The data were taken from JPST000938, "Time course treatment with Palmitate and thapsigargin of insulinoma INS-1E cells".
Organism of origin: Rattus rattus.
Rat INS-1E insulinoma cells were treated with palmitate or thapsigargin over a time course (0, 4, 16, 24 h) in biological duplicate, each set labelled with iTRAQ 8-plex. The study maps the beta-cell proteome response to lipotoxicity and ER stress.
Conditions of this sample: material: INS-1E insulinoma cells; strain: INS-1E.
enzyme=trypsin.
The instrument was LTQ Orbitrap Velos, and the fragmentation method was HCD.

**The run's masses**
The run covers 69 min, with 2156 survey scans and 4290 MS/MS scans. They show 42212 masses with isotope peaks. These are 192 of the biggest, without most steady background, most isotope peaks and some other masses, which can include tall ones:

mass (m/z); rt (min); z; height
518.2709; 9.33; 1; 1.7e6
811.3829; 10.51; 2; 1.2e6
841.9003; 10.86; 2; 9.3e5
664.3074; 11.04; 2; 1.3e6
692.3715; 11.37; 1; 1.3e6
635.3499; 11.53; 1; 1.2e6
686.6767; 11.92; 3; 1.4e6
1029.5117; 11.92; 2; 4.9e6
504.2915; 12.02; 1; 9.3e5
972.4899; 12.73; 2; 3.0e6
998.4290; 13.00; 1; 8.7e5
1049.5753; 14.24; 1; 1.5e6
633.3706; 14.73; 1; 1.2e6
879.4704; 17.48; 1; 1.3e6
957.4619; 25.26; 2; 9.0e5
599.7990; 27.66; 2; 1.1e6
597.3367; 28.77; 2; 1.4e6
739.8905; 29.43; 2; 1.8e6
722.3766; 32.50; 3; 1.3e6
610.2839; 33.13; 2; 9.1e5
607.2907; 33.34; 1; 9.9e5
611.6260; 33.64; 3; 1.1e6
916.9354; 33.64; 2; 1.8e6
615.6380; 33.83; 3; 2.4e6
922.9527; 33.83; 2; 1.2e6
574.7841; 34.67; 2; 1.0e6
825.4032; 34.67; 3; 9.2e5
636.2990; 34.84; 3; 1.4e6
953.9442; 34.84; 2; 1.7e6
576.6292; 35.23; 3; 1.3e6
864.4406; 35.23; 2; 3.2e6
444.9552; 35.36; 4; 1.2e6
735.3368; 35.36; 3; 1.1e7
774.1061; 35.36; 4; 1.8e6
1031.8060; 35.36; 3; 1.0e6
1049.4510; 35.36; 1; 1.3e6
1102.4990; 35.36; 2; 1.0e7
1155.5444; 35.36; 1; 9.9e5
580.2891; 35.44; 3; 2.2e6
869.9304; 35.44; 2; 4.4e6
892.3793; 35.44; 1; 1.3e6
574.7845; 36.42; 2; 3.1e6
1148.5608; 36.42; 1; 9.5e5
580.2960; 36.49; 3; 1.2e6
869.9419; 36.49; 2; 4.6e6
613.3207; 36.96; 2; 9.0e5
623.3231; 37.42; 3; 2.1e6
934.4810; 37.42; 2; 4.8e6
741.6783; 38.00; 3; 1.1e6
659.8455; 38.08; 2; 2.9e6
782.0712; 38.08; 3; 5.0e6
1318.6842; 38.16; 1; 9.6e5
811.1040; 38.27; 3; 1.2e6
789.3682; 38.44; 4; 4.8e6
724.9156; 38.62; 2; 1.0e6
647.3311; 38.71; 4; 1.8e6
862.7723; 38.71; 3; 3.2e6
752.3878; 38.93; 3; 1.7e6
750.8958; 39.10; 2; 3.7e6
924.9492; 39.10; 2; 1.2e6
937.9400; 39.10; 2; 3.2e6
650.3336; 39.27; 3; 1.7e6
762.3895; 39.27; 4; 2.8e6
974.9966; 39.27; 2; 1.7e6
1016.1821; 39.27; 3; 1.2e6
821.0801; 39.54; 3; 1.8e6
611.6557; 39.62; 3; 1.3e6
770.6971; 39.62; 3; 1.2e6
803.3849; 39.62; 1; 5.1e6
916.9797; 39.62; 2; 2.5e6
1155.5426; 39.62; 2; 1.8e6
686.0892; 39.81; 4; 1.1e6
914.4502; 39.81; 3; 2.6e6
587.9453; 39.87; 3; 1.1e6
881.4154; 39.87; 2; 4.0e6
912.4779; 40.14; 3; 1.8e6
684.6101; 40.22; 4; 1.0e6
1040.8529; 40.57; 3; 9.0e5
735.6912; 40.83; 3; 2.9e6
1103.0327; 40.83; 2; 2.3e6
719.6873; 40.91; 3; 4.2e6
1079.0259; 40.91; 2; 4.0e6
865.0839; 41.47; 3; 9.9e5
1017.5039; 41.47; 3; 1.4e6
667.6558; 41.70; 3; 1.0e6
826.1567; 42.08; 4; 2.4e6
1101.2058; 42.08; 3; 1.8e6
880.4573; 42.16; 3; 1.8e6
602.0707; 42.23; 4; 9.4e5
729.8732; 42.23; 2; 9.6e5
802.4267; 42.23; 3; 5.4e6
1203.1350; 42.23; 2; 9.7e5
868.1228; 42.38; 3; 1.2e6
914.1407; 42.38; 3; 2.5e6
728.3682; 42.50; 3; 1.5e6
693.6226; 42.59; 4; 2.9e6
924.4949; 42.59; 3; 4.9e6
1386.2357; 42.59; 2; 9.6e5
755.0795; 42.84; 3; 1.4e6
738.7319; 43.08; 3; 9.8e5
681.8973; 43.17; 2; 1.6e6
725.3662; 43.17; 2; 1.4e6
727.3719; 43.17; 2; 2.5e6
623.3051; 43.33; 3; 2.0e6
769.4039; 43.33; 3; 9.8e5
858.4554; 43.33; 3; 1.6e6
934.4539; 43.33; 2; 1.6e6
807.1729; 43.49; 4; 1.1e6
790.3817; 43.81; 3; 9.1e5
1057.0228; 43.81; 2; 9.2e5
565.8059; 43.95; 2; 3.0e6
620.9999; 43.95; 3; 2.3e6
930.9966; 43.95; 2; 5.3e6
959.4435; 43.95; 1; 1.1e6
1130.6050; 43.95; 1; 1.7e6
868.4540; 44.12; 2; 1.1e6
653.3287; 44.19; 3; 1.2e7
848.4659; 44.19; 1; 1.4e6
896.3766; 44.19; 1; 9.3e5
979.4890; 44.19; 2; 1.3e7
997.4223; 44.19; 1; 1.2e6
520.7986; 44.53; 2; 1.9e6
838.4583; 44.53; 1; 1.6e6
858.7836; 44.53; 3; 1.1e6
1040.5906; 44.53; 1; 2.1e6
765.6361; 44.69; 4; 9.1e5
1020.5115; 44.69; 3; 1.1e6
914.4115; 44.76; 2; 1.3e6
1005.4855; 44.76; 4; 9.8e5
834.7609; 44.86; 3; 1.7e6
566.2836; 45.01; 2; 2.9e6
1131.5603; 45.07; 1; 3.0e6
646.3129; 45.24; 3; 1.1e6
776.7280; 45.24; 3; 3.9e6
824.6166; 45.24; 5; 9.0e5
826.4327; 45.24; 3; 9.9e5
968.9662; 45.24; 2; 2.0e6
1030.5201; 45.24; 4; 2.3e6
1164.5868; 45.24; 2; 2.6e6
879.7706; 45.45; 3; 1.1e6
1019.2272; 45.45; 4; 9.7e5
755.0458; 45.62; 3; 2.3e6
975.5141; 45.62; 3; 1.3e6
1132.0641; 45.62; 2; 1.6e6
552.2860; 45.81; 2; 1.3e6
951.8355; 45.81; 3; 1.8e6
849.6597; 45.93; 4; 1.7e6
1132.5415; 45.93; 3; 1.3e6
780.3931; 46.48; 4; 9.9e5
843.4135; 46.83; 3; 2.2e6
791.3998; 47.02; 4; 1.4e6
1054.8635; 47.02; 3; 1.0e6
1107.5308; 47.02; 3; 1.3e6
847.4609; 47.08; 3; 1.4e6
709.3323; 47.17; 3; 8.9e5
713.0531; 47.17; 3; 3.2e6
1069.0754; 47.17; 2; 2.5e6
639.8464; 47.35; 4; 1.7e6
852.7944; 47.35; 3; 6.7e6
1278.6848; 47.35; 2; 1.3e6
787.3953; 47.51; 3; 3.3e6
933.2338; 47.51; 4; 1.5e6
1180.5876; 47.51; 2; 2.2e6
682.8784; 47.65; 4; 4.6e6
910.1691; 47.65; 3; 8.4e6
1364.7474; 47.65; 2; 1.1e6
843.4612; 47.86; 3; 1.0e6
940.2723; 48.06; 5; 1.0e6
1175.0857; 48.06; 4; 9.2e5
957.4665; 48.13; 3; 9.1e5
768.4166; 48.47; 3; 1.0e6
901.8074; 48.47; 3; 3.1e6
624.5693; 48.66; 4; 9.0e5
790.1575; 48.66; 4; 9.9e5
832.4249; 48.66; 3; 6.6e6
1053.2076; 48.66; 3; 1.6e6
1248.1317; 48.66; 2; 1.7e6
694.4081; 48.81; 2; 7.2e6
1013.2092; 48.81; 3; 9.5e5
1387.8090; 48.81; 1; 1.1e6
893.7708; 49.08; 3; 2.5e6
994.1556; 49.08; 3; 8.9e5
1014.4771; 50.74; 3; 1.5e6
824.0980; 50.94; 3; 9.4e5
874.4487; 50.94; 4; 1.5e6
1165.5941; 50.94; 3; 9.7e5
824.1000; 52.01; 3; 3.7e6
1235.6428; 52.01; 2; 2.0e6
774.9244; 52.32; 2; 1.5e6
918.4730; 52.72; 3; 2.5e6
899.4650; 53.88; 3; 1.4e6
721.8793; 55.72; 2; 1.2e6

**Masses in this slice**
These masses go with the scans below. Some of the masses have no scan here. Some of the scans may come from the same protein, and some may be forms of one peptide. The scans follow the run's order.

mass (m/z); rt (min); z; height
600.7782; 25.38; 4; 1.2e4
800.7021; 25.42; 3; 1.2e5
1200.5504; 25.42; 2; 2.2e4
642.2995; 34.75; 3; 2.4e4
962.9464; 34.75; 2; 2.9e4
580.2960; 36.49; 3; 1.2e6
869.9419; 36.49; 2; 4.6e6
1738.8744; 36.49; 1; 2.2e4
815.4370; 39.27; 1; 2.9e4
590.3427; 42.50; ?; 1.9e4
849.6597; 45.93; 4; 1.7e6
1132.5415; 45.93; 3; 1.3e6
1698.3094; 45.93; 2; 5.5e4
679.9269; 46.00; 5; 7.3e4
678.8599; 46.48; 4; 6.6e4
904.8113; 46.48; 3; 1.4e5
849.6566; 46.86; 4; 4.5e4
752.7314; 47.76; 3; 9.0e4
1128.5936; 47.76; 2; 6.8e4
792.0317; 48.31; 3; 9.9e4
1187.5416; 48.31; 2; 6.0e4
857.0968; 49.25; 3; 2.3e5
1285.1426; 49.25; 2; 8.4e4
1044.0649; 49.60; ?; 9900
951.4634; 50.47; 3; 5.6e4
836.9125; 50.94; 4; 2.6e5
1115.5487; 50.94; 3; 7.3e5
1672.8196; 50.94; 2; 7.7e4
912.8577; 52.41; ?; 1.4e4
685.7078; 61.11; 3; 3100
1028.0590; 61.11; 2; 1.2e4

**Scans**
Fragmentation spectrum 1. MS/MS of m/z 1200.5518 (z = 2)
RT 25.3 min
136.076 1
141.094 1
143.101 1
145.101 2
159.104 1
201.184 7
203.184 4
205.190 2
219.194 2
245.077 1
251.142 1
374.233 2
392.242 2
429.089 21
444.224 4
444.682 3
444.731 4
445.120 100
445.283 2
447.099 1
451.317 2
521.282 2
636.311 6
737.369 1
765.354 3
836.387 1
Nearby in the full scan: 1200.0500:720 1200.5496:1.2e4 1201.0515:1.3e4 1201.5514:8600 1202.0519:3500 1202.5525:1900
Sequence: (+304.21)-SEDEAGC(+57.02)SSVDEESYK(+304.21)
Reliability: fairly high
Other contenders: none found
From: Arginine/serine-rich coiled-coil protein 2 (Rsrc2, Q5PQR4, Rattus norvegicus)
Peak assignments: 136.076 imm(Y), 392.242 b1, 451.317 y1, 521.282 b2, 636.311 b3, 765.354 b4, 836.387 b5

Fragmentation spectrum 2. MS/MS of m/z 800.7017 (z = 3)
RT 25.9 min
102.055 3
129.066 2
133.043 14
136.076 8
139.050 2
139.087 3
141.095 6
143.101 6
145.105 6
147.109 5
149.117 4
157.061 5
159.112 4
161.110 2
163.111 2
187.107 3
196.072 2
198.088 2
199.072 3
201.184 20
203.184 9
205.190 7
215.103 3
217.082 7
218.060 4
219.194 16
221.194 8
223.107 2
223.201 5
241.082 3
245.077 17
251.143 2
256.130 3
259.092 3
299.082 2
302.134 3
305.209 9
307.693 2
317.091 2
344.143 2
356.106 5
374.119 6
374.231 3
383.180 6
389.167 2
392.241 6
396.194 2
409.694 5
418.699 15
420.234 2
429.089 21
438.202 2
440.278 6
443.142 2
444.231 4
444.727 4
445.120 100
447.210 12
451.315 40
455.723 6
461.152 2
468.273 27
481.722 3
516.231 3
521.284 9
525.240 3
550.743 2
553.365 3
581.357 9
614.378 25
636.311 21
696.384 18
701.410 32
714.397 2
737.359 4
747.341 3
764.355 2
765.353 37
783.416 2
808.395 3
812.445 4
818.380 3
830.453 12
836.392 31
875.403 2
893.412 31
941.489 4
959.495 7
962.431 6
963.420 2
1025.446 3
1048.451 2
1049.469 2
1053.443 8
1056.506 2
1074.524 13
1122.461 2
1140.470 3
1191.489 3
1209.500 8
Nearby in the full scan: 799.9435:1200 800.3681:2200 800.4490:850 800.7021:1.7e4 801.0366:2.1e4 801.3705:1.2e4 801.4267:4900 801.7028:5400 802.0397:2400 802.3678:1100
The same neutral mass as scan 1, in a different charge state. Shared peaks include that scan's b1, b2, b3, b4, b5 and y1.
Sequence: (+304.21)-SEDEAGC(+57.02)SSVDEESYK(+304.21)
Reliability: high
Other contenders: none found
From: Arginine/serine-rich coiled-coil protein 2 (Rsrc2, Q5PQR4, Rattus norvegicus)
Peak assignments: 102.055 imm(E), 133.043 imm(C(cam)), 136.076 imm(Y), 302.134 int. SVD, 305.209 tag ion, 307.693 y2^2+, 344.143 int. VDE, 356.106 int. EDE-18, 374.119 int. EDE, 389.167 int. SSVD, 392.241 b1, 451.315 y1, 461.152 int. DEES, 521.284 b2, 614.378 y2, 636.311 b3, 701.410 y3, 737.359 a4, 747.341 b4-18, 765.353 b4, 808.395 a5, 812.445 y4-18, 818.380 y12^2+, 830.453 y4, 836.392 b5, 875.403 b6-18, 893.412 b6, 941.489 y5-18, 959.495 y5, 1025.446 a7, 1053.443 b7, 1056.506 y6-18, 1074.524 y6, 1122.461 b8-18, 1140.470 b8, 1209.500 b9-18

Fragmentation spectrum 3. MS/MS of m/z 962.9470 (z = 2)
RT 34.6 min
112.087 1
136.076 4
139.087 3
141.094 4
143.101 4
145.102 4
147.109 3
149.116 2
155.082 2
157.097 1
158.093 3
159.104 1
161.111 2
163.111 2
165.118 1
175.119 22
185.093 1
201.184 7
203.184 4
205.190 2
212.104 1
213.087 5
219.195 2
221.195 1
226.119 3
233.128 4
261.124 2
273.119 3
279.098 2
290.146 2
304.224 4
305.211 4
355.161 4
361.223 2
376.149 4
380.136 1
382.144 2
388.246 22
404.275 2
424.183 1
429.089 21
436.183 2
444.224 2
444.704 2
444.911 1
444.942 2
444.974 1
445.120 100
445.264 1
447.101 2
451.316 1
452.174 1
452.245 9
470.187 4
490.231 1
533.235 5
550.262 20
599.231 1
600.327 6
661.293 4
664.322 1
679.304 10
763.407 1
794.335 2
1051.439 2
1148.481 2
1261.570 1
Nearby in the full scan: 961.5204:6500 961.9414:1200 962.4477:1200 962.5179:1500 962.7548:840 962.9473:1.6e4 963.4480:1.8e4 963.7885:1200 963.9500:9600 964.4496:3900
Sequence: (+304.21)-M(+15.99)PDLPGAEDEPYDR
Reliability: high
Other contenders: none found
From: Kynurenine--oxoglutarate transaminase 1 (Kyat1, Q08415, Rattus norvegicus)
Peak assignments: 112.087 imm(R-17), 136.076 imm(Y), 158.093 y1-17, 175.119 y1, 226.119 int. PGA, 273.119 y2-17, 290.146 y2, 305.211 tag ion, 355.161 int. PGAE, 376.149 int. PYD, 436.183 y3-17, 452.245 b1, 470.187 int. PGAED, 533.235 y4-17, 550.262 y4, 599.231 int. PGAEDE, 600.327 b3-64, 661.293 y5-18, 664.322 b3, 679.304 y5, 794.335 y6, 1051.439 y9, 1148.481 y10, 1261.570 y11

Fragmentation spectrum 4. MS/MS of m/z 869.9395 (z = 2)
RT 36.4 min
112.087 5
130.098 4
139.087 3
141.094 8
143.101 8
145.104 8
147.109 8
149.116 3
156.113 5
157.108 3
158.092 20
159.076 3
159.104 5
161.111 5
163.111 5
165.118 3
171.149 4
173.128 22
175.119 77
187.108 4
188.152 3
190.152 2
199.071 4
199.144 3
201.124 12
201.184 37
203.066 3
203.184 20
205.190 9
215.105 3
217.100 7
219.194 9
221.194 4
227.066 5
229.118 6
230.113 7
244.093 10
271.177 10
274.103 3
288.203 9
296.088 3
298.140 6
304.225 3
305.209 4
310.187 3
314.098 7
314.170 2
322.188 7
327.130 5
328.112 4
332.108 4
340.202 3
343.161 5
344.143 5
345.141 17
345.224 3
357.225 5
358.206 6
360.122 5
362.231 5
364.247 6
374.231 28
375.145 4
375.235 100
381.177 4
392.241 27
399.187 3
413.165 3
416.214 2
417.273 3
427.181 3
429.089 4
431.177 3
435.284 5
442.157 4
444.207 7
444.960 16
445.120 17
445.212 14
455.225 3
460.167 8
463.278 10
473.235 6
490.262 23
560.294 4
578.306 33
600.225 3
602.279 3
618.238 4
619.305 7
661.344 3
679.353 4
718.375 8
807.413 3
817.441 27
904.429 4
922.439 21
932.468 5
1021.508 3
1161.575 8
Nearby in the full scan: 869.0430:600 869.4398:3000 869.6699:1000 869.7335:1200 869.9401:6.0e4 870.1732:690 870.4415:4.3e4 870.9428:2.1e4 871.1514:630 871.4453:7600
Sequence: (+304.21)-SADTQDVVEDSLR
Reliability: high
Other contenders: none found
From: Thioredoxin-related transmembrane protein 4 (Tmx4, G3V912, Rattus norvegicus)
Peak assignments: 112.087 imm(R-17), 157.108 y1-18, 158.092 y1-17, 171.149 int. VV-28, 173.128 int. SL-28, 175.119 y1, 187.108 int. DV-28, 199.144 int. VV, 201.124 int. SL, 203.066 int. DS, 215.105 int. DV, 229.118 int. VE, 230.113 int. TQ, 244.093 int. QD, 271.177 y2-17, 288.203 y2, 305.209 tag ion, 314.098 int. EDS-18, 314.170 int. DVV, 327.130 int. DTQ-18, 332.108 int. EDS, 343.161 int. QDV, 344.143 int. VED, 345.141 int. DTQ, 357.225 y3-18, 358.206 y3-17, 364.247 a1, 375.235 y3, 392.241 b1, 431.177 int. VEDS, 435.284 a2, 444.207 int. TQDV, 460.167 int. DTQD, 463.278 b2, 473.235 y4-17, 490.262 y4, 560.294 b3-18, 578.306 b3, 602.279 y5-17, 619.305 y5, 661.344 b4-18, 679.353 b4, 718.375 y6, 807.413 b5, 817.441 y7, 904.429 b6-18, 922.439 b6, 932.468 y8, 1021.508 b7, 1161.575 y10

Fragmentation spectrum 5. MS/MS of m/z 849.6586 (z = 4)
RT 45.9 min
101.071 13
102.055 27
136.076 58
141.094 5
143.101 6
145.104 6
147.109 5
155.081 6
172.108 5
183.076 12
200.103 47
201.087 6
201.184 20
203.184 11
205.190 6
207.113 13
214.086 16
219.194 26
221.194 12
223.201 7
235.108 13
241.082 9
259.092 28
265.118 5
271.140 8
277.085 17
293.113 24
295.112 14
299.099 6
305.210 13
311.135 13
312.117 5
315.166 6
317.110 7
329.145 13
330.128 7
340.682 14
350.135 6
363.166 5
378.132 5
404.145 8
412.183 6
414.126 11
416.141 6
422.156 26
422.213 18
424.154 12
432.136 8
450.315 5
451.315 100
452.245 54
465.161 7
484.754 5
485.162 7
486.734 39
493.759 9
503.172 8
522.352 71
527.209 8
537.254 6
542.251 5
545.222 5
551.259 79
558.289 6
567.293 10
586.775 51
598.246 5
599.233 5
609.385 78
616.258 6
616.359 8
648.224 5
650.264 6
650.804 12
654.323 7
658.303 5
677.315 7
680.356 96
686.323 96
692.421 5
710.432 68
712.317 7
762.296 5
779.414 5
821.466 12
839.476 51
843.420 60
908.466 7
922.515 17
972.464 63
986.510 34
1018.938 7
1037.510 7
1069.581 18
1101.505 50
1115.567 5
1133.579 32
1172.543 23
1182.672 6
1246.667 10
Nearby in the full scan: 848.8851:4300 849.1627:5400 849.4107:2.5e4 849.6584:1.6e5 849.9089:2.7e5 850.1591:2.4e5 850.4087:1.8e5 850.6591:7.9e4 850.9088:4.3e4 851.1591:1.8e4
Sequence: (+304.21)-M(+15.99)VEYEEAQAYADDNSLLFM(+15.99)ETSAK(+304.21)
Reliability: high
Other contenders: none found
From: a variant or close relative of small monomeric GTPase (Rab5c, F7ERX6, Rattus norvegicus)
Peak assignments: 101.071 imm(Q), 102.055 imm(E), 136.076 imm(Y), 172.108 int. AQ-28, 183.076 int. EA-18, 200.103 int. AQ, 201.087 int. EA, 207.113 int. AY-28, 235.108 int. AY, 241.082 int. EE-18, 259.092 int. EE, 265.118 int. EY-28, 271.140 int. AQA, 277.085 int. M(+15.99)E, 293.113 int. EY, 295.112 int. FM(+15.99), 299.099 int. DNS-18, 305.210 tag ion, 311.135 int. EAQ-18, 312.117 int. EEA-18, 315.166 int. NSL, 317.110 int. DNS, 329.145 int. EAQ, 330.128 int. EEA, 350.135 int. YAD, 363.166 int. QAY, 378.132 int. M(+15.99)ET, 404.145 int. EYE-18, 416.141 int. ADDN, 422.156 int. EYE, 424.154 int. FM(+15.99)E, 432.136 int. DDNS, 451.315 y1, 452.245 b1, 465.161 int. YADD, 484.754 y6-18^2+, 493.759 y6^2+, 522.352 y2, 558.289 y7-18^2+, 567.293 y7^2+, 609.385 y3, 616.359 b3-64, 680.356 b3, 692.421 y4-18, 710.432 y4, 779.414 b4-64, 821.466 y5-18, 839.476 y5, 843.420 b4, 908.466 b5-64, 922.515 y6-64, 972.464 b5, 986.510 y6, 1037.510 b6-64, 1069.581 y7-64, 1101.505 b6, 1115.567 y7-18, 1133.579 y7, 1172.543 b7, 1182.672 y8-64, 1246.667 y8

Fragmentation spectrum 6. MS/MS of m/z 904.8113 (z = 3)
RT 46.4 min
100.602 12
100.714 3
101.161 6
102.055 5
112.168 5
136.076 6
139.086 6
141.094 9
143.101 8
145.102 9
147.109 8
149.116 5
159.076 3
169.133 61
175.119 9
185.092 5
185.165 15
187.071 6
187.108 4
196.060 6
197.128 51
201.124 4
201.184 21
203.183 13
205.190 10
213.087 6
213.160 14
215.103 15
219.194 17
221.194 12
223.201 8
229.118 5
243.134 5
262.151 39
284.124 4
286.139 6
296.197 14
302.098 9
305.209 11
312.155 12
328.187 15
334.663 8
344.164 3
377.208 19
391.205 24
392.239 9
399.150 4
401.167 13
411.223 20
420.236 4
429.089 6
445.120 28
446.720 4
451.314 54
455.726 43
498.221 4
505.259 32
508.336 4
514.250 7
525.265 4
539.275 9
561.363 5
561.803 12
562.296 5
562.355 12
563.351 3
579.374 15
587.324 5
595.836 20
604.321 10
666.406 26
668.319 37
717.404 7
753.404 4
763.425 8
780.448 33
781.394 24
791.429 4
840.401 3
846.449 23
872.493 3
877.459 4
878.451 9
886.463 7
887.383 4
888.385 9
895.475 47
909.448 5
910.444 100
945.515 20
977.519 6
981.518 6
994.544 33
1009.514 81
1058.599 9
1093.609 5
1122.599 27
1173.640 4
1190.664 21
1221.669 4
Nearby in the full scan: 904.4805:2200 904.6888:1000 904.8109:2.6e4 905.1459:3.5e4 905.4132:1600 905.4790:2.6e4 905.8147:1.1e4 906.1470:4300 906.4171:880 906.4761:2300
Sequence: (+304.21)-SM(+15.99)EIEVLVDADPVVDNSQK(+304.21)
Reliability: high
Other contenders: none found
From: Cytosolic acyl coenzyme A thioester hydrolase (Acot7, Q64559, Rattus norvegicus)
Peak assignments: 102.055 imm(E), 159.076 int. DA-28, 169.133 int. PV-28, 185.092 int. DP-28, 185.165 int. VL-28, 187.071 int. DA, 187.108 int. VD-28, 197.128 int. PV, 201.124 int. EV-28, 213.087 int. DP, 213.160 int. VL, 215.103 int. VD, 229.118 int. EV, 243.134 int. EI, 284.124 int. ADP, 286.139 int. VDA, 296.197 int. PVV, 302.098 int. DAD, 305.209 tag ion, 312.155 int. DPV, 328.187 int. LVD, 392.239 b1, 399.150 int. DADP, 401.167 int. VDAD, 411.223 int. DPVV, 451.314 y1, 525.265 int. PVVDN, 539.275 b2, 561.363 y2-18, 579.374 y2, 587.324 y8-17^2+, 595.836 y8^2+, 604.321 b3-64, 666.406 y3, 668.319 b3, 717.404 b4-64, 780.448 y4, 846.449 b5-64, 877.459 y5-18, 878.451 y5-17, 895.475 y5, 910.444 b5, 945.515 b6-64, 977.519 y6-17, 981.518 a6, 994.544 y6, 1009.514 b6, 1058.599 b7-64, 1093.609 y7, 1122.599 b7, 1173.640 y8-17, 1190.664 y8, 1221.669 b8

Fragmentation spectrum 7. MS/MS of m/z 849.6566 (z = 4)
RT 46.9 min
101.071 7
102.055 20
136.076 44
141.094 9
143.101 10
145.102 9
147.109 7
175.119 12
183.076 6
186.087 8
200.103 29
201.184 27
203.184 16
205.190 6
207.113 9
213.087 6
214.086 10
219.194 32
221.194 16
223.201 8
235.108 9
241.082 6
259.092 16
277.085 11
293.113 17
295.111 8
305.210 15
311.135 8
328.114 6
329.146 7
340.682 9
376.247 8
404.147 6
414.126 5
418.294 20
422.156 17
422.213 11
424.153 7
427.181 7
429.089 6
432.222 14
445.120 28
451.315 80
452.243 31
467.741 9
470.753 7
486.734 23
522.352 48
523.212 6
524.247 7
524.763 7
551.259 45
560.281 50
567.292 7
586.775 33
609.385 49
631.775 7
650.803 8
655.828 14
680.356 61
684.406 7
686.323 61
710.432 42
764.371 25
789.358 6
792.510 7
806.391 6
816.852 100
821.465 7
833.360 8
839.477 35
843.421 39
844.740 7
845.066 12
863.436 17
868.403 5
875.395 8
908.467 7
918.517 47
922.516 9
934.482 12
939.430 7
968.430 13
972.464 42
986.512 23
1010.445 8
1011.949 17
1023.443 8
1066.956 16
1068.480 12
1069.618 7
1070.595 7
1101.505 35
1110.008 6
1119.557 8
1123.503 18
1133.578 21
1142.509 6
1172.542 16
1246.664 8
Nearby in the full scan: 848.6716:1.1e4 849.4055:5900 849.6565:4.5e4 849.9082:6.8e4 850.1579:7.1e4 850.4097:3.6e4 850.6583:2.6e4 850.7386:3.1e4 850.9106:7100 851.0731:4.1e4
The same precursor as scan 5. Shared peaks include that scan's y2, y3, y4, y5, y6, y7, y7^2+ and y8.
Sequence: (+304.21)-M(+15.99)VEYEEAQAYADDNSLLFM(+15.99)ETSAK(+304.21)
Reliability: high
Other contenders: none found
From: a variant or close relative of small monomeric GTPase (Rab5c, F7ERX6, Rattus norvegicus)
Peak assignments: 101.071 imm(Q), 102.055 imm(E), 136.076 imm(Y), 305.210 tag ion, 311.135 int. EAQ-18, 329.146 int. EAQ, 404.147 int. EYE-18, 422.156 int. EYE, 424.153 int. FM(+15.99)E, 451.315 y1, 452.243 b1, 522.352 y2, 567.292 y7^2+, 609.385 y3, 680.356 b3, 710.432 y4, 821.465 y5-18, 839.477 y5, 843.421 b4, 908.467 b5-64, 922.516 y6-64, 972.464 b5, 986.512 y6, 1101.505 b6, 1133.578 y7, 1172.542 b7, 1246.664 y8

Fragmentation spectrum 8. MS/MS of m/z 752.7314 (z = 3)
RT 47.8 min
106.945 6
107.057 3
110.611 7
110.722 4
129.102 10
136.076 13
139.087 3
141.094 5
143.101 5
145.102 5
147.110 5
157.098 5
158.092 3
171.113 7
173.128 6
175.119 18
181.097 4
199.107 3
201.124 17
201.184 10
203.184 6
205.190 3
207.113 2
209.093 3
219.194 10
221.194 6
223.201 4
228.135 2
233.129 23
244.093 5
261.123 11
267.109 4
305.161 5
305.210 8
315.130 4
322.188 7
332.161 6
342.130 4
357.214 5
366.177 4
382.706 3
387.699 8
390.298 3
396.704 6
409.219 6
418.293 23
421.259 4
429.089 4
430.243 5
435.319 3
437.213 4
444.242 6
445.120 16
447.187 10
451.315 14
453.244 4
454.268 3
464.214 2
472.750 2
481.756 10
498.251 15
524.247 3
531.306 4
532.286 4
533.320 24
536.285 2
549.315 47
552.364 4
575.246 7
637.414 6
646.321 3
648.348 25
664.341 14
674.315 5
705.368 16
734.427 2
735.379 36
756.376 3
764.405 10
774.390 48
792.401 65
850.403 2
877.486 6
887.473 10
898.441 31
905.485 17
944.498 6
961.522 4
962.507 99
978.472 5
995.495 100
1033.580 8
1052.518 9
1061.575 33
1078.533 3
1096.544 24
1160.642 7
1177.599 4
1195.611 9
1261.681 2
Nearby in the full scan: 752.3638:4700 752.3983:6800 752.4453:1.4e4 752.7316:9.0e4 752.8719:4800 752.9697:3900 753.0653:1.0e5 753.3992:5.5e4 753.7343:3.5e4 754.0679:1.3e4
Sequence: (+304.21)-LDDGSIGVVTPYADQVFR
Reliability: high
Other contenders: none found
From: Helicase with zinc finger (Helz, A0A8I6AMR5, Rattus norvegicus)
Peak assignments: 129.102 int. GV-28, 136.076 imm(Y), 157.098 int. GV, 158.092 y1-17, 171.113 int. IG, 173.128 int. SI-28, 175.119 y1, 181.097 int. TP-18, 199.107 int. TP, 201.124 int. SI, 228.135 int. QV, 233.129 int. PY-28, 244.093 int. DQ, 261.123 int. PY, 305.161 y2-17, 305.210 tag ion, 315.130 int. ADQ, 322.188 y2, 332.161 int. PYA, 357.214 int. SIGV, 390.298 a1, 418.293 b1, 421.259 y3, 447.187 int. PYAD, 498.251 y8^2+, 531.306 y4-18, 532.286 y4-17, 533.320 b2, 549.315 y4, 575.246 int. PYADQ, 646.321 y5-18, 648.348 b3, 664.341 y5, 674.315 int. PYADQV, 705.368 b4, 735.379 y6, 764.405 a5, 774.390 b5-18, 792.401 b5, 877.486 a6, 887.473 b6-18, 898.441 y7, 905.485 b6, 944.498 b7-18, 962.507 b7, 978.472 y8-17, 995.495 y8, 1033.580 a8, 1061.575 b8, 1078.533 y9-18, 1096.544 y9, 1160.642 b9, 1177.599 y10-18, 1195.611 y10, 1261.681 b10

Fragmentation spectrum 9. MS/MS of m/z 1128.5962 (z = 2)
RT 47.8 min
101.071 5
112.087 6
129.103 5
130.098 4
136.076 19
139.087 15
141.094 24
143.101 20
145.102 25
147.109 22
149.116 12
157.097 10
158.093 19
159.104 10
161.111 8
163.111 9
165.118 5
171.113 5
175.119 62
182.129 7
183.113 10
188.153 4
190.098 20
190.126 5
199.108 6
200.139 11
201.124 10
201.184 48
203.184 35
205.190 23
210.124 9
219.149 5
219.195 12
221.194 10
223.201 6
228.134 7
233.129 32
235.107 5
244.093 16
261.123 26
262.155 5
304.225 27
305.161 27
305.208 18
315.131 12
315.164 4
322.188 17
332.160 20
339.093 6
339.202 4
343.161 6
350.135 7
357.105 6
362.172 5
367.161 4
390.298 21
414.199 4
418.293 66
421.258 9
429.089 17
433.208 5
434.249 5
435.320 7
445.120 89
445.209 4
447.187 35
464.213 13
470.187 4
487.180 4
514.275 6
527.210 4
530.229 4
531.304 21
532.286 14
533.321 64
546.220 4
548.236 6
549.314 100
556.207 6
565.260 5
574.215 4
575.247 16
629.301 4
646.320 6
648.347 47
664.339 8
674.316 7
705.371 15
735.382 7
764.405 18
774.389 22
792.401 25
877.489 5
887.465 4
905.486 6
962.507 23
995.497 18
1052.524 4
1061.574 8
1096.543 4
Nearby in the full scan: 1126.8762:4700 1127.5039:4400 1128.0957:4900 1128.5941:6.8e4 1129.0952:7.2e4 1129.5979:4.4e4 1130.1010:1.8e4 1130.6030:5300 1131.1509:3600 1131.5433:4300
The same neutral mass as scan 8, in a different charge state and at about the same time. Shared peaks include that scan's y1, y2, y3, y4, y5, y6, y8 and y9.
Sequence: (+304.21)-LDDGSIGVVTPYADQVFR
Reliability: high
Other contenders: none found
From: Helicase with zinc finger (Helz, A0A8I6AMR5, Rattus norvegicus)
Peak assignments: 101.071 imm(Q), 112.087 imm(R-17), 129.103 int. GV-28, 136.076 imm(Y), 157.097 int. GV, 158.093 y1-17, 171.113 int. IG, 175.119 y1, 183.113 int. SI-18, 199.108 int. TP, 200.139 int. QV-28, 201.124 int. SI, 228.134 int. QV, 233.129 int. PY-28, 235.107 int. YA, 244.093 int. DQ, 261.123 int. PY, 305.161 y2-17, 305.208 tag ion, 315.131 int. ADQ, 315.164 int. GSIG, 322.188 y2, 332.160 int. PYA, 343.161 int. DQV, 350.135 int. YAD, 362.172 int. TPY, 390.298 a1, 414.199 int. ADQV, 418.293 b1, 421.258 y3, 433.208 int. TPYA, 447.187 int. PYAD, 531.304 y4-18, 532.286 y4-17, 533.321 b2, 549.314 y4, 575.247 int. PYADQ, 646.320 y5-18, 648.347 b3, 664.339 y5, 674.316 int. PYADQV, 705.371 b4, 735.382 y6, 764.405 a5, 774.389 b5-18, 792.401 b5, 877.489 a6, 887.465 b6-18, 905.486 b6, 962.507 b7, 995.497 y8, 1061.574 b8, 1096.543 y9

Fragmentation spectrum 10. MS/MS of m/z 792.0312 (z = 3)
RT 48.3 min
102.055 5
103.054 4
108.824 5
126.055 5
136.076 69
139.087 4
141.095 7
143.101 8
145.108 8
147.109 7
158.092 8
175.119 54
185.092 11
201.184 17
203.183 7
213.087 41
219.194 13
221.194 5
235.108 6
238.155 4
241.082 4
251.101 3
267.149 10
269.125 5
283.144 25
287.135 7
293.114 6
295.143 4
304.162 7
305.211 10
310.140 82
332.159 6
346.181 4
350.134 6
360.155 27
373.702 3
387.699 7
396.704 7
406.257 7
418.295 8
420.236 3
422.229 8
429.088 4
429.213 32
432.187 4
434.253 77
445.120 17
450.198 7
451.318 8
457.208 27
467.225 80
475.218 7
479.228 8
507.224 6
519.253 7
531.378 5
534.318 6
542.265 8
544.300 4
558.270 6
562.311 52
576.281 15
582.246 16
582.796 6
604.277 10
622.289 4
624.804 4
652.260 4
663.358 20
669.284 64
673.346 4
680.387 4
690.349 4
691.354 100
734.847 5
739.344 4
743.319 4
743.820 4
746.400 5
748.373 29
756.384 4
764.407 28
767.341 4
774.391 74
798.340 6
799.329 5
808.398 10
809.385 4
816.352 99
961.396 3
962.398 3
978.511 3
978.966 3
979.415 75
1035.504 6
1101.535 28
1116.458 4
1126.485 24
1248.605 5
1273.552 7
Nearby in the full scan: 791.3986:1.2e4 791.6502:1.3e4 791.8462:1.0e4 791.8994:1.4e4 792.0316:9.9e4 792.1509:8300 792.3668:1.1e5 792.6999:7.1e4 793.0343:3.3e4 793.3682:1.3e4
Sequence: (+304.21)-EQETPPDFFYFSDYER
Reliability: high
Other contenders: none found
From: FAM20C (Fam20c, B1WBN7, Rattus norvegicus)
Peak assignments: 102.055 imm(E), 136.076 imm(Y), 158.092 y1-17, 175.119 y1, 185.092 int. PD-28, 213.087 int. PD, 235.108 int. FS, 267.149 int. FF-28, 287.135 y2-17, 293.114 int. YE, 295.143 int. FF, 304.162 y2, 305.211 tag ion, 310.140 int. PPD, 350.134 int. FSD, 360.155 int. PDF, 406.257 a1, 434.253 b1, 450.198 y3-17, 457.208 int. PPDF, 467.225 y3, 507.224 int. PDFF, 534.318 a2, 544.300 b2-18, 562.311 b2, 582.246 y4, 604.277 int. PPDFF, 652.260 y5-17, 663.358 a3, 669.284 y5, 673.346 b3-18, 691.354 b3, 743.319 y11^2+, 743.820 y11^2+ isotope, 767.341 int. PPDFFY, 774.391 b4-18, 798.340 y6-18, 799.329 y6-17, 816.352 y6, 961.396 y7-18, 962.398 y7-18 isotope, 979.415 y7, 1101.535 b7, 1126.485 y8, 1248.605 b8, 1273.552 y9

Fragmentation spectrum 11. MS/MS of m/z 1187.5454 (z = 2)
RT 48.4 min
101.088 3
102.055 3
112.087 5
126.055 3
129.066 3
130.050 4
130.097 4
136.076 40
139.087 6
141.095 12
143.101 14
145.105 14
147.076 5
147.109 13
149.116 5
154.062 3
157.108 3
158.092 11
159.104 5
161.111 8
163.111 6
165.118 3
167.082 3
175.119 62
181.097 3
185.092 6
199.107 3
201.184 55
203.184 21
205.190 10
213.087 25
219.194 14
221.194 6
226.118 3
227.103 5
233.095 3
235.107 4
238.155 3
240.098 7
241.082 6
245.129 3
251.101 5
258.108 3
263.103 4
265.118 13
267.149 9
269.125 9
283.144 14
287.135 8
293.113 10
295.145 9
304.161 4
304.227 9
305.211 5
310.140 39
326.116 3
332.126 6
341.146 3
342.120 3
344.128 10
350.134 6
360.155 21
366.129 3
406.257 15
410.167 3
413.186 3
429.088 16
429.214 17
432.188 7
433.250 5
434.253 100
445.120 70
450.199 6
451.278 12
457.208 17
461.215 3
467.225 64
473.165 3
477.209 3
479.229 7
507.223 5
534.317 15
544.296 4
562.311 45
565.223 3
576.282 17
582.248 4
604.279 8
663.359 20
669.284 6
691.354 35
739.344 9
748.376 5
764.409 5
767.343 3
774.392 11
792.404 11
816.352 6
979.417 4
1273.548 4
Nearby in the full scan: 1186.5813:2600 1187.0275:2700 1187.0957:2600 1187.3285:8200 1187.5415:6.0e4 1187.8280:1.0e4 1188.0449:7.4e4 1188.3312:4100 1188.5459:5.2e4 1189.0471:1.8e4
The same neutral mass as scan 10, in a different charge state and at about the same time. The peaks in common include scan 10's y1, y2, y3, y4, y5, y6, y7 and y9.
Sequence: (+304.21)-EQETPPDFFYFSDYER
Reliability: high
Other contenders: none found
From: FAM20C (Fam20c, B1WBN7, Rattus norvegicus)
Peak assignments: 102.055 imm(E), 112.087 imm(R-17), 136.076 imm(Y), 157.108 y1-18, 158.092 y1-17, 175.119 y1, 181.097 int. TP-18, 185.092 int. PD-28, 199.107 int. TP, 213.087 int. PD, 235.107 int. FS, 240.098 int. QE-18, 258.108 int. QE, 263.103 int. DF, 265.118 int. YE-28, 267.149 int. FF-28, 287.135 y2-17, 293.113 int. YE, 295.145 int. FF, 304.161 y2, 305.211 tag ion, 310.140 int. PPD, 332.126 int. FSD-18, 350.134 int. FSD, 360.155 int. PDF, 366.129 int. SDY, 406.257 a1, 410.167 int. DFF, 434.253 b1, 450.199 y3-17, 457.208 int. PPDF, 467.225 y3, 507.223 int. PDFF, 534.317 a2, 544.296 b2-18, 562.311 b2, 565.223 y4-17, 582.248 y4, 604.279 int. PPDFF, 663.359 a3, 669.284 y5, 691.354 b3, 764.409 a4, 767.343 int. PPDFFY, 774.392 b4-18, 792.404 b4, 816.352 y6, 979.417 y7, 1273.548 y9

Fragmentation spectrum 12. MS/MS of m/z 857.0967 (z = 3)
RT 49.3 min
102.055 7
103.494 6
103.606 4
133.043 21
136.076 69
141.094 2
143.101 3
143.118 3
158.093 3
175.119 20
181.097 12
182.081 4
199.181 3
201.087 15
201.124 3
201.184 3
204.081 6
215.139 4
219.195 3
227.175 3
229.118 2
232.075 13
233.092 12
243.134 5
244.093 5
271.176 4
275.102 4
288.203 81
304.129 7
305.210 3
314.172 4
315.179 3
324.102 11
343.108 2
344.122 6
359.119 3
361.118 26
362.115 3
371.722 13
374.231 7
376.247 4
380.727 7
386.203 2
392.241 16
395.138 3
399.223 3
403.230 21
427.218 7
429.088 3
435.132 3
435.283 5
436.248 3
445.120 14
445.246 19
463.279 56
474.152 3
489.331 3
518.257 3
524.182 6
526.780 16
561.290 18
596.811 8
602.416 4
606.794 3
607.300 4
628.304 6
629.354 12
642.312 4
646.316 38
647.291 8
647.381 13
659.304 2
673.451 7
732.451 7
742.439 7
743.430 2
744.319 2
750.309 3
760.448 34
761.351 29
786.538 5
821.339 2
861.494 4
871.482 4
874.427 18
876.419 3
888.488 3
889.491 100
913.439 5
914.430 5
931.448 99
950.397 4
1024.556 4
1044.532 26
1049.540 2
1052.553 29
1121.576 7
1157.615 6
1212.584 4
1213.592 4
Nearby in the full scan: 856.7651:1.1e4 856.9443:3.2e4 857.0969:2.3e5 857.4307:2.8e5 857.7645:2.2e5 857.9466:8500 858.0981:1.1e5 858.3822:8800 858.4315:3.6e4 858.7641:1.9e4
Sequence: (+304.21)-SAPSLEYC(+57.02)AELLGLDQDDLR
Reliability: high
Other contenders: none found
From: Unconventional myosin-VI (Myo6, A0A8I6ACM8, Rattus norvegicus)
Peak assignments: 102.055 imm(E), 133.043 imm(C(cam)), 136.076 imm(Y), 158.093 y1-17, 175.119 y1, 199.181 int. LL-28, 201.087 int. AE, 201.124 int. SL, 204.081 int. C(+57.02)A-28, 215.139 int. LE-28, 227.175 int. LL, 229.118 int. LD, 232.075 int. C(+57.02)A, 243.134 int. LE, 244.093 int. DQ, 271.176 y2-17, 288.203 y2, 305.210 tag ion, 314.172 int. AEL, 324.102 int. YC(+57.02), 343.108 int. C(+57.02)AE-18, 359.119 int. DQD, 361.118 int. C(+57.02)AE, 362.115 int. C(+57.02)AE isotope, 386.203 y3-17, 392.241 b1, 395.138 int. YC(+57.02)A, 399.223 int. LGLD, 403.230 y3, 427.218 int. PSLE, 435.283 a2, 463.279 b2, 474.152 int. DQDD, 518.257 y4, 524.182 int. EYC(+57.02)A, 628.304 y5-18, 629.354 b4-18, 646.316 y5, 732.451 a5, 742.439 b5-18, 743.430 b5-18 isotope, 744.319 y6-17, 750.309 int. PSLEYC(+57.02), 760.448 b5, 861.494 a6, 871.482 b6-18, 874.427 y7, 889.491 b6, 913.439 y8-18, 914.430 y8-17, 931.448 y8, 1024.556 a7, 1044.532 y9, 1052.553 b7, 1157.615 y10, 1212.584 b8, 1213.592 b8 isotope

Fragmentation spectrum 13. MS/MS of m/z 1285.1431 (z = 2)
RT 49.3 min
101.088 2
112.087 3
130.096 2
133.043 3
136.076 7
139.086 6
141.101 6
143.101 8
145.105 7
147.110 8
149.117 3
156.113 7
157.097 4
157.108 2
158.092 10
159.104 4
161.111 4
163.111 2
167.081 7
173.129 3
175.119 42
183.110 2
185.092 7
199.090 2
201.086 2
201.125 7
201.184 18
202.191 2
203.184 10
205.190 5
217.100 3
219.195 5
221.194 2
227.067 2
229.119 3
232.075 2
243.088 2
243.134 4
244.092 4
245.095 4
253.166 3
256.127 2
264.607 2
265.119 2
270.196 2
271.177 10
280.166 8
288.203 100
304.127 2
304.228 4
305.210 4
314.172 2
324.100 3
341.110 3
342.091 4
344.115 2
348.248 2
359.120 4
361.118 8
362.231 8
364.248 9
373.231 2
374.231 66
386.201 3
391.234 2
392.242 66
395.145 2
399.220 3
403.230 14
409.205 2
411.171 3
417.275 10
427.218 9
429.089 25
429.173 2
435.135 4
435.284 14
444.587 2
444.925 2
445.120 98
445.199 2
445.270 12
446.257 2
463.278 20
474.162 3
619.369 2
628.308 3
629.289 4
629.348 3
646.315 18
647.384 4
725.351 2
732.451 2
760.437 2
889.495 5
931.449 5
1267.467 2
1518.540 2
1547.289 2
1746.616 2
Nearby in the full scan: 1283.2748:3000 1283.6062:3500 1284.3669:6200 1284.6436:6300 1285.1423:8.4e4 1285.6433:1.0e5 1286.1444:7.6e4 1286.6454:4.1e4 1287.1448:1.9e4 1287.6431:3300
The same neutral mass as scan 12, at another charge and at about the same time. Shared peaks include that scan's b1, b2, b6, y1, y2, y3, y5 and y8.
Sequence: (+304.21)-SAPSLEYC(+57.02)AELLGLDQDDLR
Reliability: high
Other contenders: none found
From: Unconventional myosin-VI (Myo6, A0A8I6ACM8, Rattus norvegicus)
Peak assignments: 112.087 imm(R-17), 133.043 imm(C(cam)), 136.076 imm(Y), 157.097 int. PS-28, 157.108 y1-18, 158.092 y1-17, 167.081 int. PS-18, 173.129 int. SL-28, 175.119 y1, 183.110 int. SL-18, 185.092 int. PS, 201.086 int. AE, 201.125 int. SL, 229.119 int. LD, 232.075 int. C(+57.02)A, 243.134 int. LE, 244.092 int. DQ, 256.127 int. APS, 270.196 y2-18, 271.177 y2-17, 288.203 y2, 305.210 tag ion, 314.172 int. AEL, 324.100 int. YC(+57.02), 359.120 int. DQD, 361.118 int. C(+57.02)AE, 364.248 a1, 386.201 y3-17, 392.242 b1, 395.145 int. YC(+57.02)A, 399.220 int. LGLD, 403.230 y3, 427.218 int. PSLE, 435.284 a2, 445.270 b2-18, 463.278 b2, 628.308 y5-18, 629.289 y5-17, 646.315 y5, 889.495 b6, 931.449 y8

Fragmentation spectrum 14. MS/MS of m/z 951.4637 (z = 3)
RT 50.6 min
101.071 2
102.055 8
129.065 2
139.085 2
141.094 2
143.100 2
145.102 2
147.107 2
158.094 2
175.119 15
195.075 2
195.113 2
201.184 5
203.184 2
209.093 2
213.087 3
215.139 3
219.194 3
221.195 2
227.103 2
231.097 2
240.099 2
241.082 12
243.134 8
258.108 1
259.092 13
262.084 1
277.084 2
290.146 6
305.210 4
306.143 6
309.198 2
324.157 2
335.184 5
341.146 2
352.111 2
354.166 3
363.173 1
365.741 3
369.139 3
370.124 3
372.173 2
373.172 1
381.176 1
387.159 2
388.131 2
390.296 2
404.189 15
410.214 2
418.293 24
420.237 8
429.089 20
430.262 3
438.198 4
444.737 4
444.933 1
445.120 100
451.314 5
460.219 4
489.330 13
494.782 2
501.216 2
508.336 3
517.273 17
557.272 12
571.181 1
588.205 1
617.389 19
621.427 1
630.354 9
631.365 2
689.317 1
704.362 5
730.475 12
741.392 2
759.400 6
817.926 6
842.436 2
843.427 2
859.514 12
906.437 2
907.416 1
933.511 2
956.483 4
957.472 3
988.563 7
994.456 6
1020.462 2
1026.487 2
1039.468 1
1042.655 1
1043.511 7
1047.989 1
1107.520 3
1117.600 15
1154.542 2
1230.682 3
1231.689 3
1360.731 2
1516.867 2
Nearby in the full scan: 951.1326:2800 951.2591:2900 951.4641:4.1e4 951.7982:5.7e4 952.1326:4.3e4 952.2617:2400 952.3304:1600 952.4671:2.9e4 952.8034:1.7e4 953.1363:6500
Sequence: (+304.21)-IAQLEEELEEEQSNM(+15.99)ELLNDR
Reliability: high
Other contenders: none found
From: Myosin-10 (Myh10, Q9JLT0, Rattus norvegicus)
Peak assignments: 101.071 imm(Q), 102.055 imm(E), 158.094 y1-17, 175.119 y1, 290.146 y2, 305.210 tag ion, 354.166 int. LEE-18, 370.124 int. EEE-18, 372.173 int. LEE, 373.172 int. LEE isotope, 387.159 y3-17, 388.131 int. EEE, 390.296 a1, 404.189 y3, 418.293 b1, 489.330 b2, 501.216 int. LEEE, 517.273 y4, 617.389 b3, 630.354 y5, 631.365 y5 isotope, 730.475 b4, 741.392 y6-18, 759.400 y6, 842.436 y7-64, 843.427 y7-64 isotope, 859.514 b5, 906.437 y7, 956.483 y8-64, 957.472 y8-64 isotope, 988.563 b6, 1020.462 y8, 1043.511 y9-64, 1107.520 y9, 1117.600 b7, 1230.682 b8, 1231.689 b8 isotope

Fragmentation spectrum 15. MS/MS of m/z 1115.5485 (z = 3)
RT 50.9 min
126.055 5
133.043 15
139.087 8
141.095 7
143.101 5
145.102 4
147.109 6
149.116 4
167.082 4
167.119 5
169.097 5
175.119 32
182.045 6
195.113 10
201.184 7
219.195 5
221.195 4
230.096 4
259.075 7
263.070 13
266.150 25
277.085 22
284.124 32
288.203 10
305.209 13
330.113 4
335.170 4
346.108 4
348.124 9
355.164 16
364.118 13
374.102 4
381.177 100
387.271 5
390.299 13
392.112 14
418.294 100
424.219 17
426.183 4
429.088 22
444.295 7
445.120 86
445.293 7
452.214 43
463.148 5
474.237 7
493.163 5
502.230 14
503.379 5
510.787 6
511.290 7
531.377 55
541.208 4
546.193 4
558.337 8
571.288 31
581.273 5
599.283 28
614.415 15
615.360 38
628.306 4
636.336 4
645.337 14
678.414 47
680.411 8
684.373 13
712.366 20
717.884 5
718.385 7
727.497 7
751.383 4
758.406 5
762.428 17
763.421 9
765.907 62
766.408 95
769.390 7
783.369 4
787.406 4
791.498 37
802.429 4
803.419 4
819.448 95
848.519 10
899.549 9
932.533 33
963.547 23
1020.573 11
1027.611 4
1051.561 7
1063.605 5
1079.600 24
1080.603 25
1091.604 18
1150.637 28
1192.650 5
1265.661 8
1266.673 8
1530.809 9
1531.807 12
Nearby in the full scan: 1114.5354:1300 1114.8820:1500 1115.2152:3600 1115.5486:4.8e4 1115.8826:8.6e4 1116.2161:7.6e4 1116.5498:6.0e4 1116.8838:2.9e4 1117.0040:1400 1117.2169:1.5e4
Sequence: (+304.21)-IIM(+15.99)IGDGATDM(+15.99)EAC(+57.02)PPADAFIGFGGNVIR
Reliability: high
Other contenders: none found
From: Phosphoserine phosphatase (Psph, Q5M819, Rattus norvegicus)
Peak assignments: 133.043 imm(C(cam)), 167.119 int. PP-28, 169.097 int. PA, 175.119 y1, 195.113 int. PP, 259.075 int. M(+15.99)E-18, 263.070 int. DM(+15.99), 266.150 int. PPA, 277.085 int. M(+15.99)E, 284.124 int. PAD, 288.203 y2, 305.209 tag ion, 330.113 int. M(+15.99)EA-18, 346.108 int. TDM(+15.99)-18, 348.124 int. M(+15.99)EA, 355.164 int. PADA, 364.118 int. TDM(+15.99), 374.102 int. DM(+15.99)E-18, 381.177 int. PPAD, 387.271 y3, 390.299 a1, 392.112 int. DM(+15.99)E, 418.294 b1, 426.183 int. AC(+57.02)PP, 452.214 int. PPADA, 463.148 int. DM(+15.99)EA, 493.163 int. TDM(+15.99)E, 502.230 int. PADAF, 503.379 a2, 531.377 b2, 558.337 y5, 599.283 int. PPADAF, 614.415 b3-64, 615.360 y6, 678.414 b3, 727.497 b4-64, 762.428 y7, 763.421 y7 isotope, 765.907 y15^2+, 766.408 y15^2+ isotope, 791.498 b4, 802.429 y8-17, 819.448 y8, 848.519 b5, 899.549 b6-64, 932.533 y9, 963.547 b6, 1020.573 b7, 1027.611 b8-64, 1063.605 a8, 1079.600 y10, 1080.603 y10 isotope, 1091.604 b8, 1150.637 y11, 1192.650 b9, 1265.661 y12, 1266.673 y12 isotope, 1530.809 y15, 1531.807 y15 isotope

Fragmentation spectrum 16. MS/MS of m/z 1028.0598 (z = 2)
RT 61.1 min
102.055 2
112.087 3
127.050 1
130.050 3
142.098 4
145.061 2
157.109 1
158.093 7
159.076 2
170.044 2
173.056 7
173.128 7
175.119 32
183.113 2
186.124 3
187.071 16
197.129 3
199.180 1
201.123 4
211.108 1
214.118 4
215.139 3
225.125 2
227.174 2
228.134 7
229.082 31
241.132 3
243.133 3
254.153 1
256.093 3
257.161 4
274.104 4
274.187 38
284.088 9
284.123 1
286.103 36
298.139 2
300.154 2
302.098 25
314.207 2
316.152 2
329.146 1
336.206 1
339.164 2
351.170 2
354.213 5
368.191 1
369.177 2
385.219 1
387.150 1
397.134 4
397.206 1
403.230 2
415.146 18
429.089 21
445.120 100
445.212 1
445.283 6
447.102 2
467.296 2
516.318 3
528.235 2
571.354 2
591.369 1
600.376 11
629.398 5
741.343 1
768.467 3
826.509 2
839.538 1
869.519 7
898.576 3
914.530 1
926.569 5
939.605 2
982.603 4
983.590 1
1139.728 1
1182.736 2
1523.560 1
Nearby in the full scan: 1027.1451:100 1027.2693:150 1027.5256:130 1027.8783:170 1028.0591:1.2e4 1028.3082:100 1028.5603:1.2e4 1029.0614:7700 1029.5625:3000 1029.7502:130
Sequence: (+42.01)-ADGELNVDSLITRLLEVR
Reliability: high
Other contenders: none found
From: Serine/threonine-protein phosphatase PP1-beta catalytic subunit (Ppp1cb, P62142, Rattus norvegicus)
Peak assignments: 102.055 imm(E), 112.087 imm(R-17), 145.061 int. DG-28, 157.109 y1-18, 158.093 y1-17, 159.076 int. GE-28, 173.056 int. DG, 173.128 int. SL-28, 175.119 y1, 183.113 int. SL-18, 186.124 int. NV-28, 187.071 int. GE, 197.129 int. IT-18, 199.180 int. LI-28, 201.123 int. SL, 214.118 int. NV, 215.139 int. IT, 225.125 int. EL-18, 227.174 int. LI, 228.134 int. LN, 229.082 b2, 243.133 int. EL, 257.161 y2-17, 274.187 y2, 284.088 int. DGE-18, 286.103 b3, 298.139 int. DSL-18, 300.154 int. GEL, 302.098 int. DGE, 314.207 int. SLI, 316.152 int. DSL, 329.146 int. NVD, 385.219 y3-18, 387.150 a4, 397.134 b4-18, 403.230 y3, 415.146 b4, 516.318 y4, 528.235 b5, 591.369 y10-18^2+, 600.376 y10^2+, 629.398 y5, 741.343 b7, 768.467 y6-17, 869.519 y7-17, 982.603 y8-17, 983.590 y8-17 isotope

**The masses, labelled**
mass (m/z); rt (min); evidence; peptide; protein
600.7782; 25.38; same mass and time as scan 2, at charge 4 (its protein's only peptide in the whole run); (+304.21)-SEDEAGC(+57.02)SSVDEESYK(+304.21); Rsrc2 (rests on one peptide)
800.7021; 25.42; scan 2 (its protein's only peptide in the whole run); (+304.21)-SEDEAGC(+57.02)SSVDEESYK(+304.21); Rsrc2 (rests on one peptide)
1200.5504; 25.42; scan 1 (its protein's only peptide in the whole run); (+304.21)-SEDEAGC(+57.02)SSVDEESYK(+304.21); Rsrc2 (rests on one peptide)
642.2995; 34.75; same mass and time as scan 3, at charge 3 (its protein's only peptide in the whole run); (+304.21)-M(+15.99)PDLPGAEDEPYDR; Kyat1 (rests on one peptide)
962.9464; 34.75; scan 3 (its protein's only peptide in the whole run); (+304.21)-M(+15.99)PDLPGAEDEPYDR; Kyat1 (rests on one peptide)
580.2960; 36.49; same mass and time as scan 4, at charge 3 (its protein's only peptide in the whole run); (+304.21)-SADTQDVVEDSLR; Tmx4 (rests on one peptide)
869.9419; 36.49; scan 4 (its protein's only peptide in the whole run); (+304.21)-SADTQDVVEDSLR; Tmx4 (rests on one peptide)
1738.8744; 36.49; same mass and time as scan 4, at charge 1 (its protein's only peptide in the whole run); (+304.21)-SADTQDVVEDSLR; Tmx4 (rests on one peptide)
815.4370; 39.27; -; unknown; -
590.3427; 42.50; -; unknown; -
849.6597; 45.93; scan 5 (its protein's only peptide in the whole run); (+304.21)-M(+15.99)VEYEEAQAYADDNSLLFM(+15.99)ETSAK(+304.21); a variant or close relative of Rab5c (rests on one peptide)
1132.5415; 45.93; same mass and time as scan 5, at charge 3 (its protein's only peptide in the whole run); (+304.21)-M(+15.99)VEYEEAQAYADDNSLLFM(+15.99)ETSAK(+304.21); a variant or close relative of Rab5c (rests on one peptide)
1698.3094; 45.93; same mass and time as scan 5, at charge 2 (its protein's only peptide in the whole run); (+304.21)-M(+15.99)VEYEEAQAYADDNSLLFM(+15.99)ETSAK(+304.21); a variant or close relative of Rab5c (rests on one peptide)
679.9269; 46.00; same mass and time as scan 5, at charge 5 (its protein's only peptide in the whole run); (+304.21)-M(+15.99)VEYEEAQAYADDNSLLFM(+15.99)ETSAK(+304.21); a variant or close relative of Rab5c (rests on one peptide)
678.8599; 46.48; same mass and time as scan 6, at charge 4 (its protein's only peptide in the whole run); (+304.21)-SM(+15.99)EIEVLVDADPVVDNSQK(+304.21); Acot7 (rests on one peptide)
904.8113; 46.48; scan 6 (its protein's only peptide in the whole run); (+304.21)-SM(+15.99)EIEVLVDADPVVDNSQK(+304.21); Acot7 (rests on one peptide)
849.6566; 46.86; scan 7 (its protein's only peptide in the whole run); (+304.21)-M(+15.99)VEYEEAQAYADDNSLLFM(+15.99)ETSAK(+304.21); a variant or close relative of Rab5c (rests on one peptide)
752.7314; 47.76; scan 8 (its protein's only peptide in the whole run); (+304.21)-LDDGSIGVVTPYADQVFR; Helz (rests on one peptide)
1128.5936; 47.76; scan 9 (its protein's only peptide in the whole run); (+304.21)-LDDGSIGVVTPYADQVFR; Helz (rests on one peptide)
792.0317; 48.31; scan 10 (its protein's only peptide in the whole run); (+304.21)-EQETPPDFFYFSDYER; Fam20c (rests on one peptide)
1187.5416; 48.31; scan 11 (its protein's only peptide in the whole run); (+304.21)-EQETPPDFFYFSDYER; Fam20c (rests on one peptide)
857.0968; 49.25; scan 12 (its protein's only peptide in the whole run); (+304.21)-SAPSLEYC(+57.02)AELLGLDQDDLR; Myo6 (rests on one peptide)
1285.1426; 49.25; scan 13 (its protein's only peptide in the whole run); (+304.21)-SAPSLEYC(+57.02)AELLGLDQDDLR; Myo6 (rests on one peptide)
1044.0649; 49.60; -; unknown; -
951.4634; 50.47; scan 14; (+304.21)-IAQLEEELEEEQSNM(+15.99)ELLNDR; Myh10
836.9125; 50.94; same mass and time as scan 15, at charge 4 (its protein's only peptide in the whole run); (+304.21)-IIM(+15.99)IGDGATDM(+15.99)EAC(+57.02)PPADAFIGFGGNVIR; Psph (rests on one peptide)
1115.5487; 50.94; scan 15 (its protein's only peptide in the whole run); (+304.21)-IIM(+15.99)IGDGATDM(+15.99)EAC(+57.02)PPADAFIGFGGNVIR; Psph (rests on one peptide)
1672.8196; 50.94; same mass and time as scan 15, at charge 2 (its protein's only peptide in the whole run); (+304.21)-IIM(+15.99)IGDGATDM(+15.99)EAC(+57.02)PPADAFIGFGGNVIR; Psph (rests on one peptide)
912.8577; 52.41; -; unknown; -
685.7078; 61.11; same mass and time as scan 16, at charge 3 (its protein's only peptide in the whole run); (+42.01)-ADGELNVDSLITRLLEVR; Ppp1cb (rests on one peptide)
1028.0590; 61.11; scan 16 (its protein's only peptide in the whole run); (+42.01)-ADGELNVDSLITRLLEVR; Ppp1cb (rests on one peptide)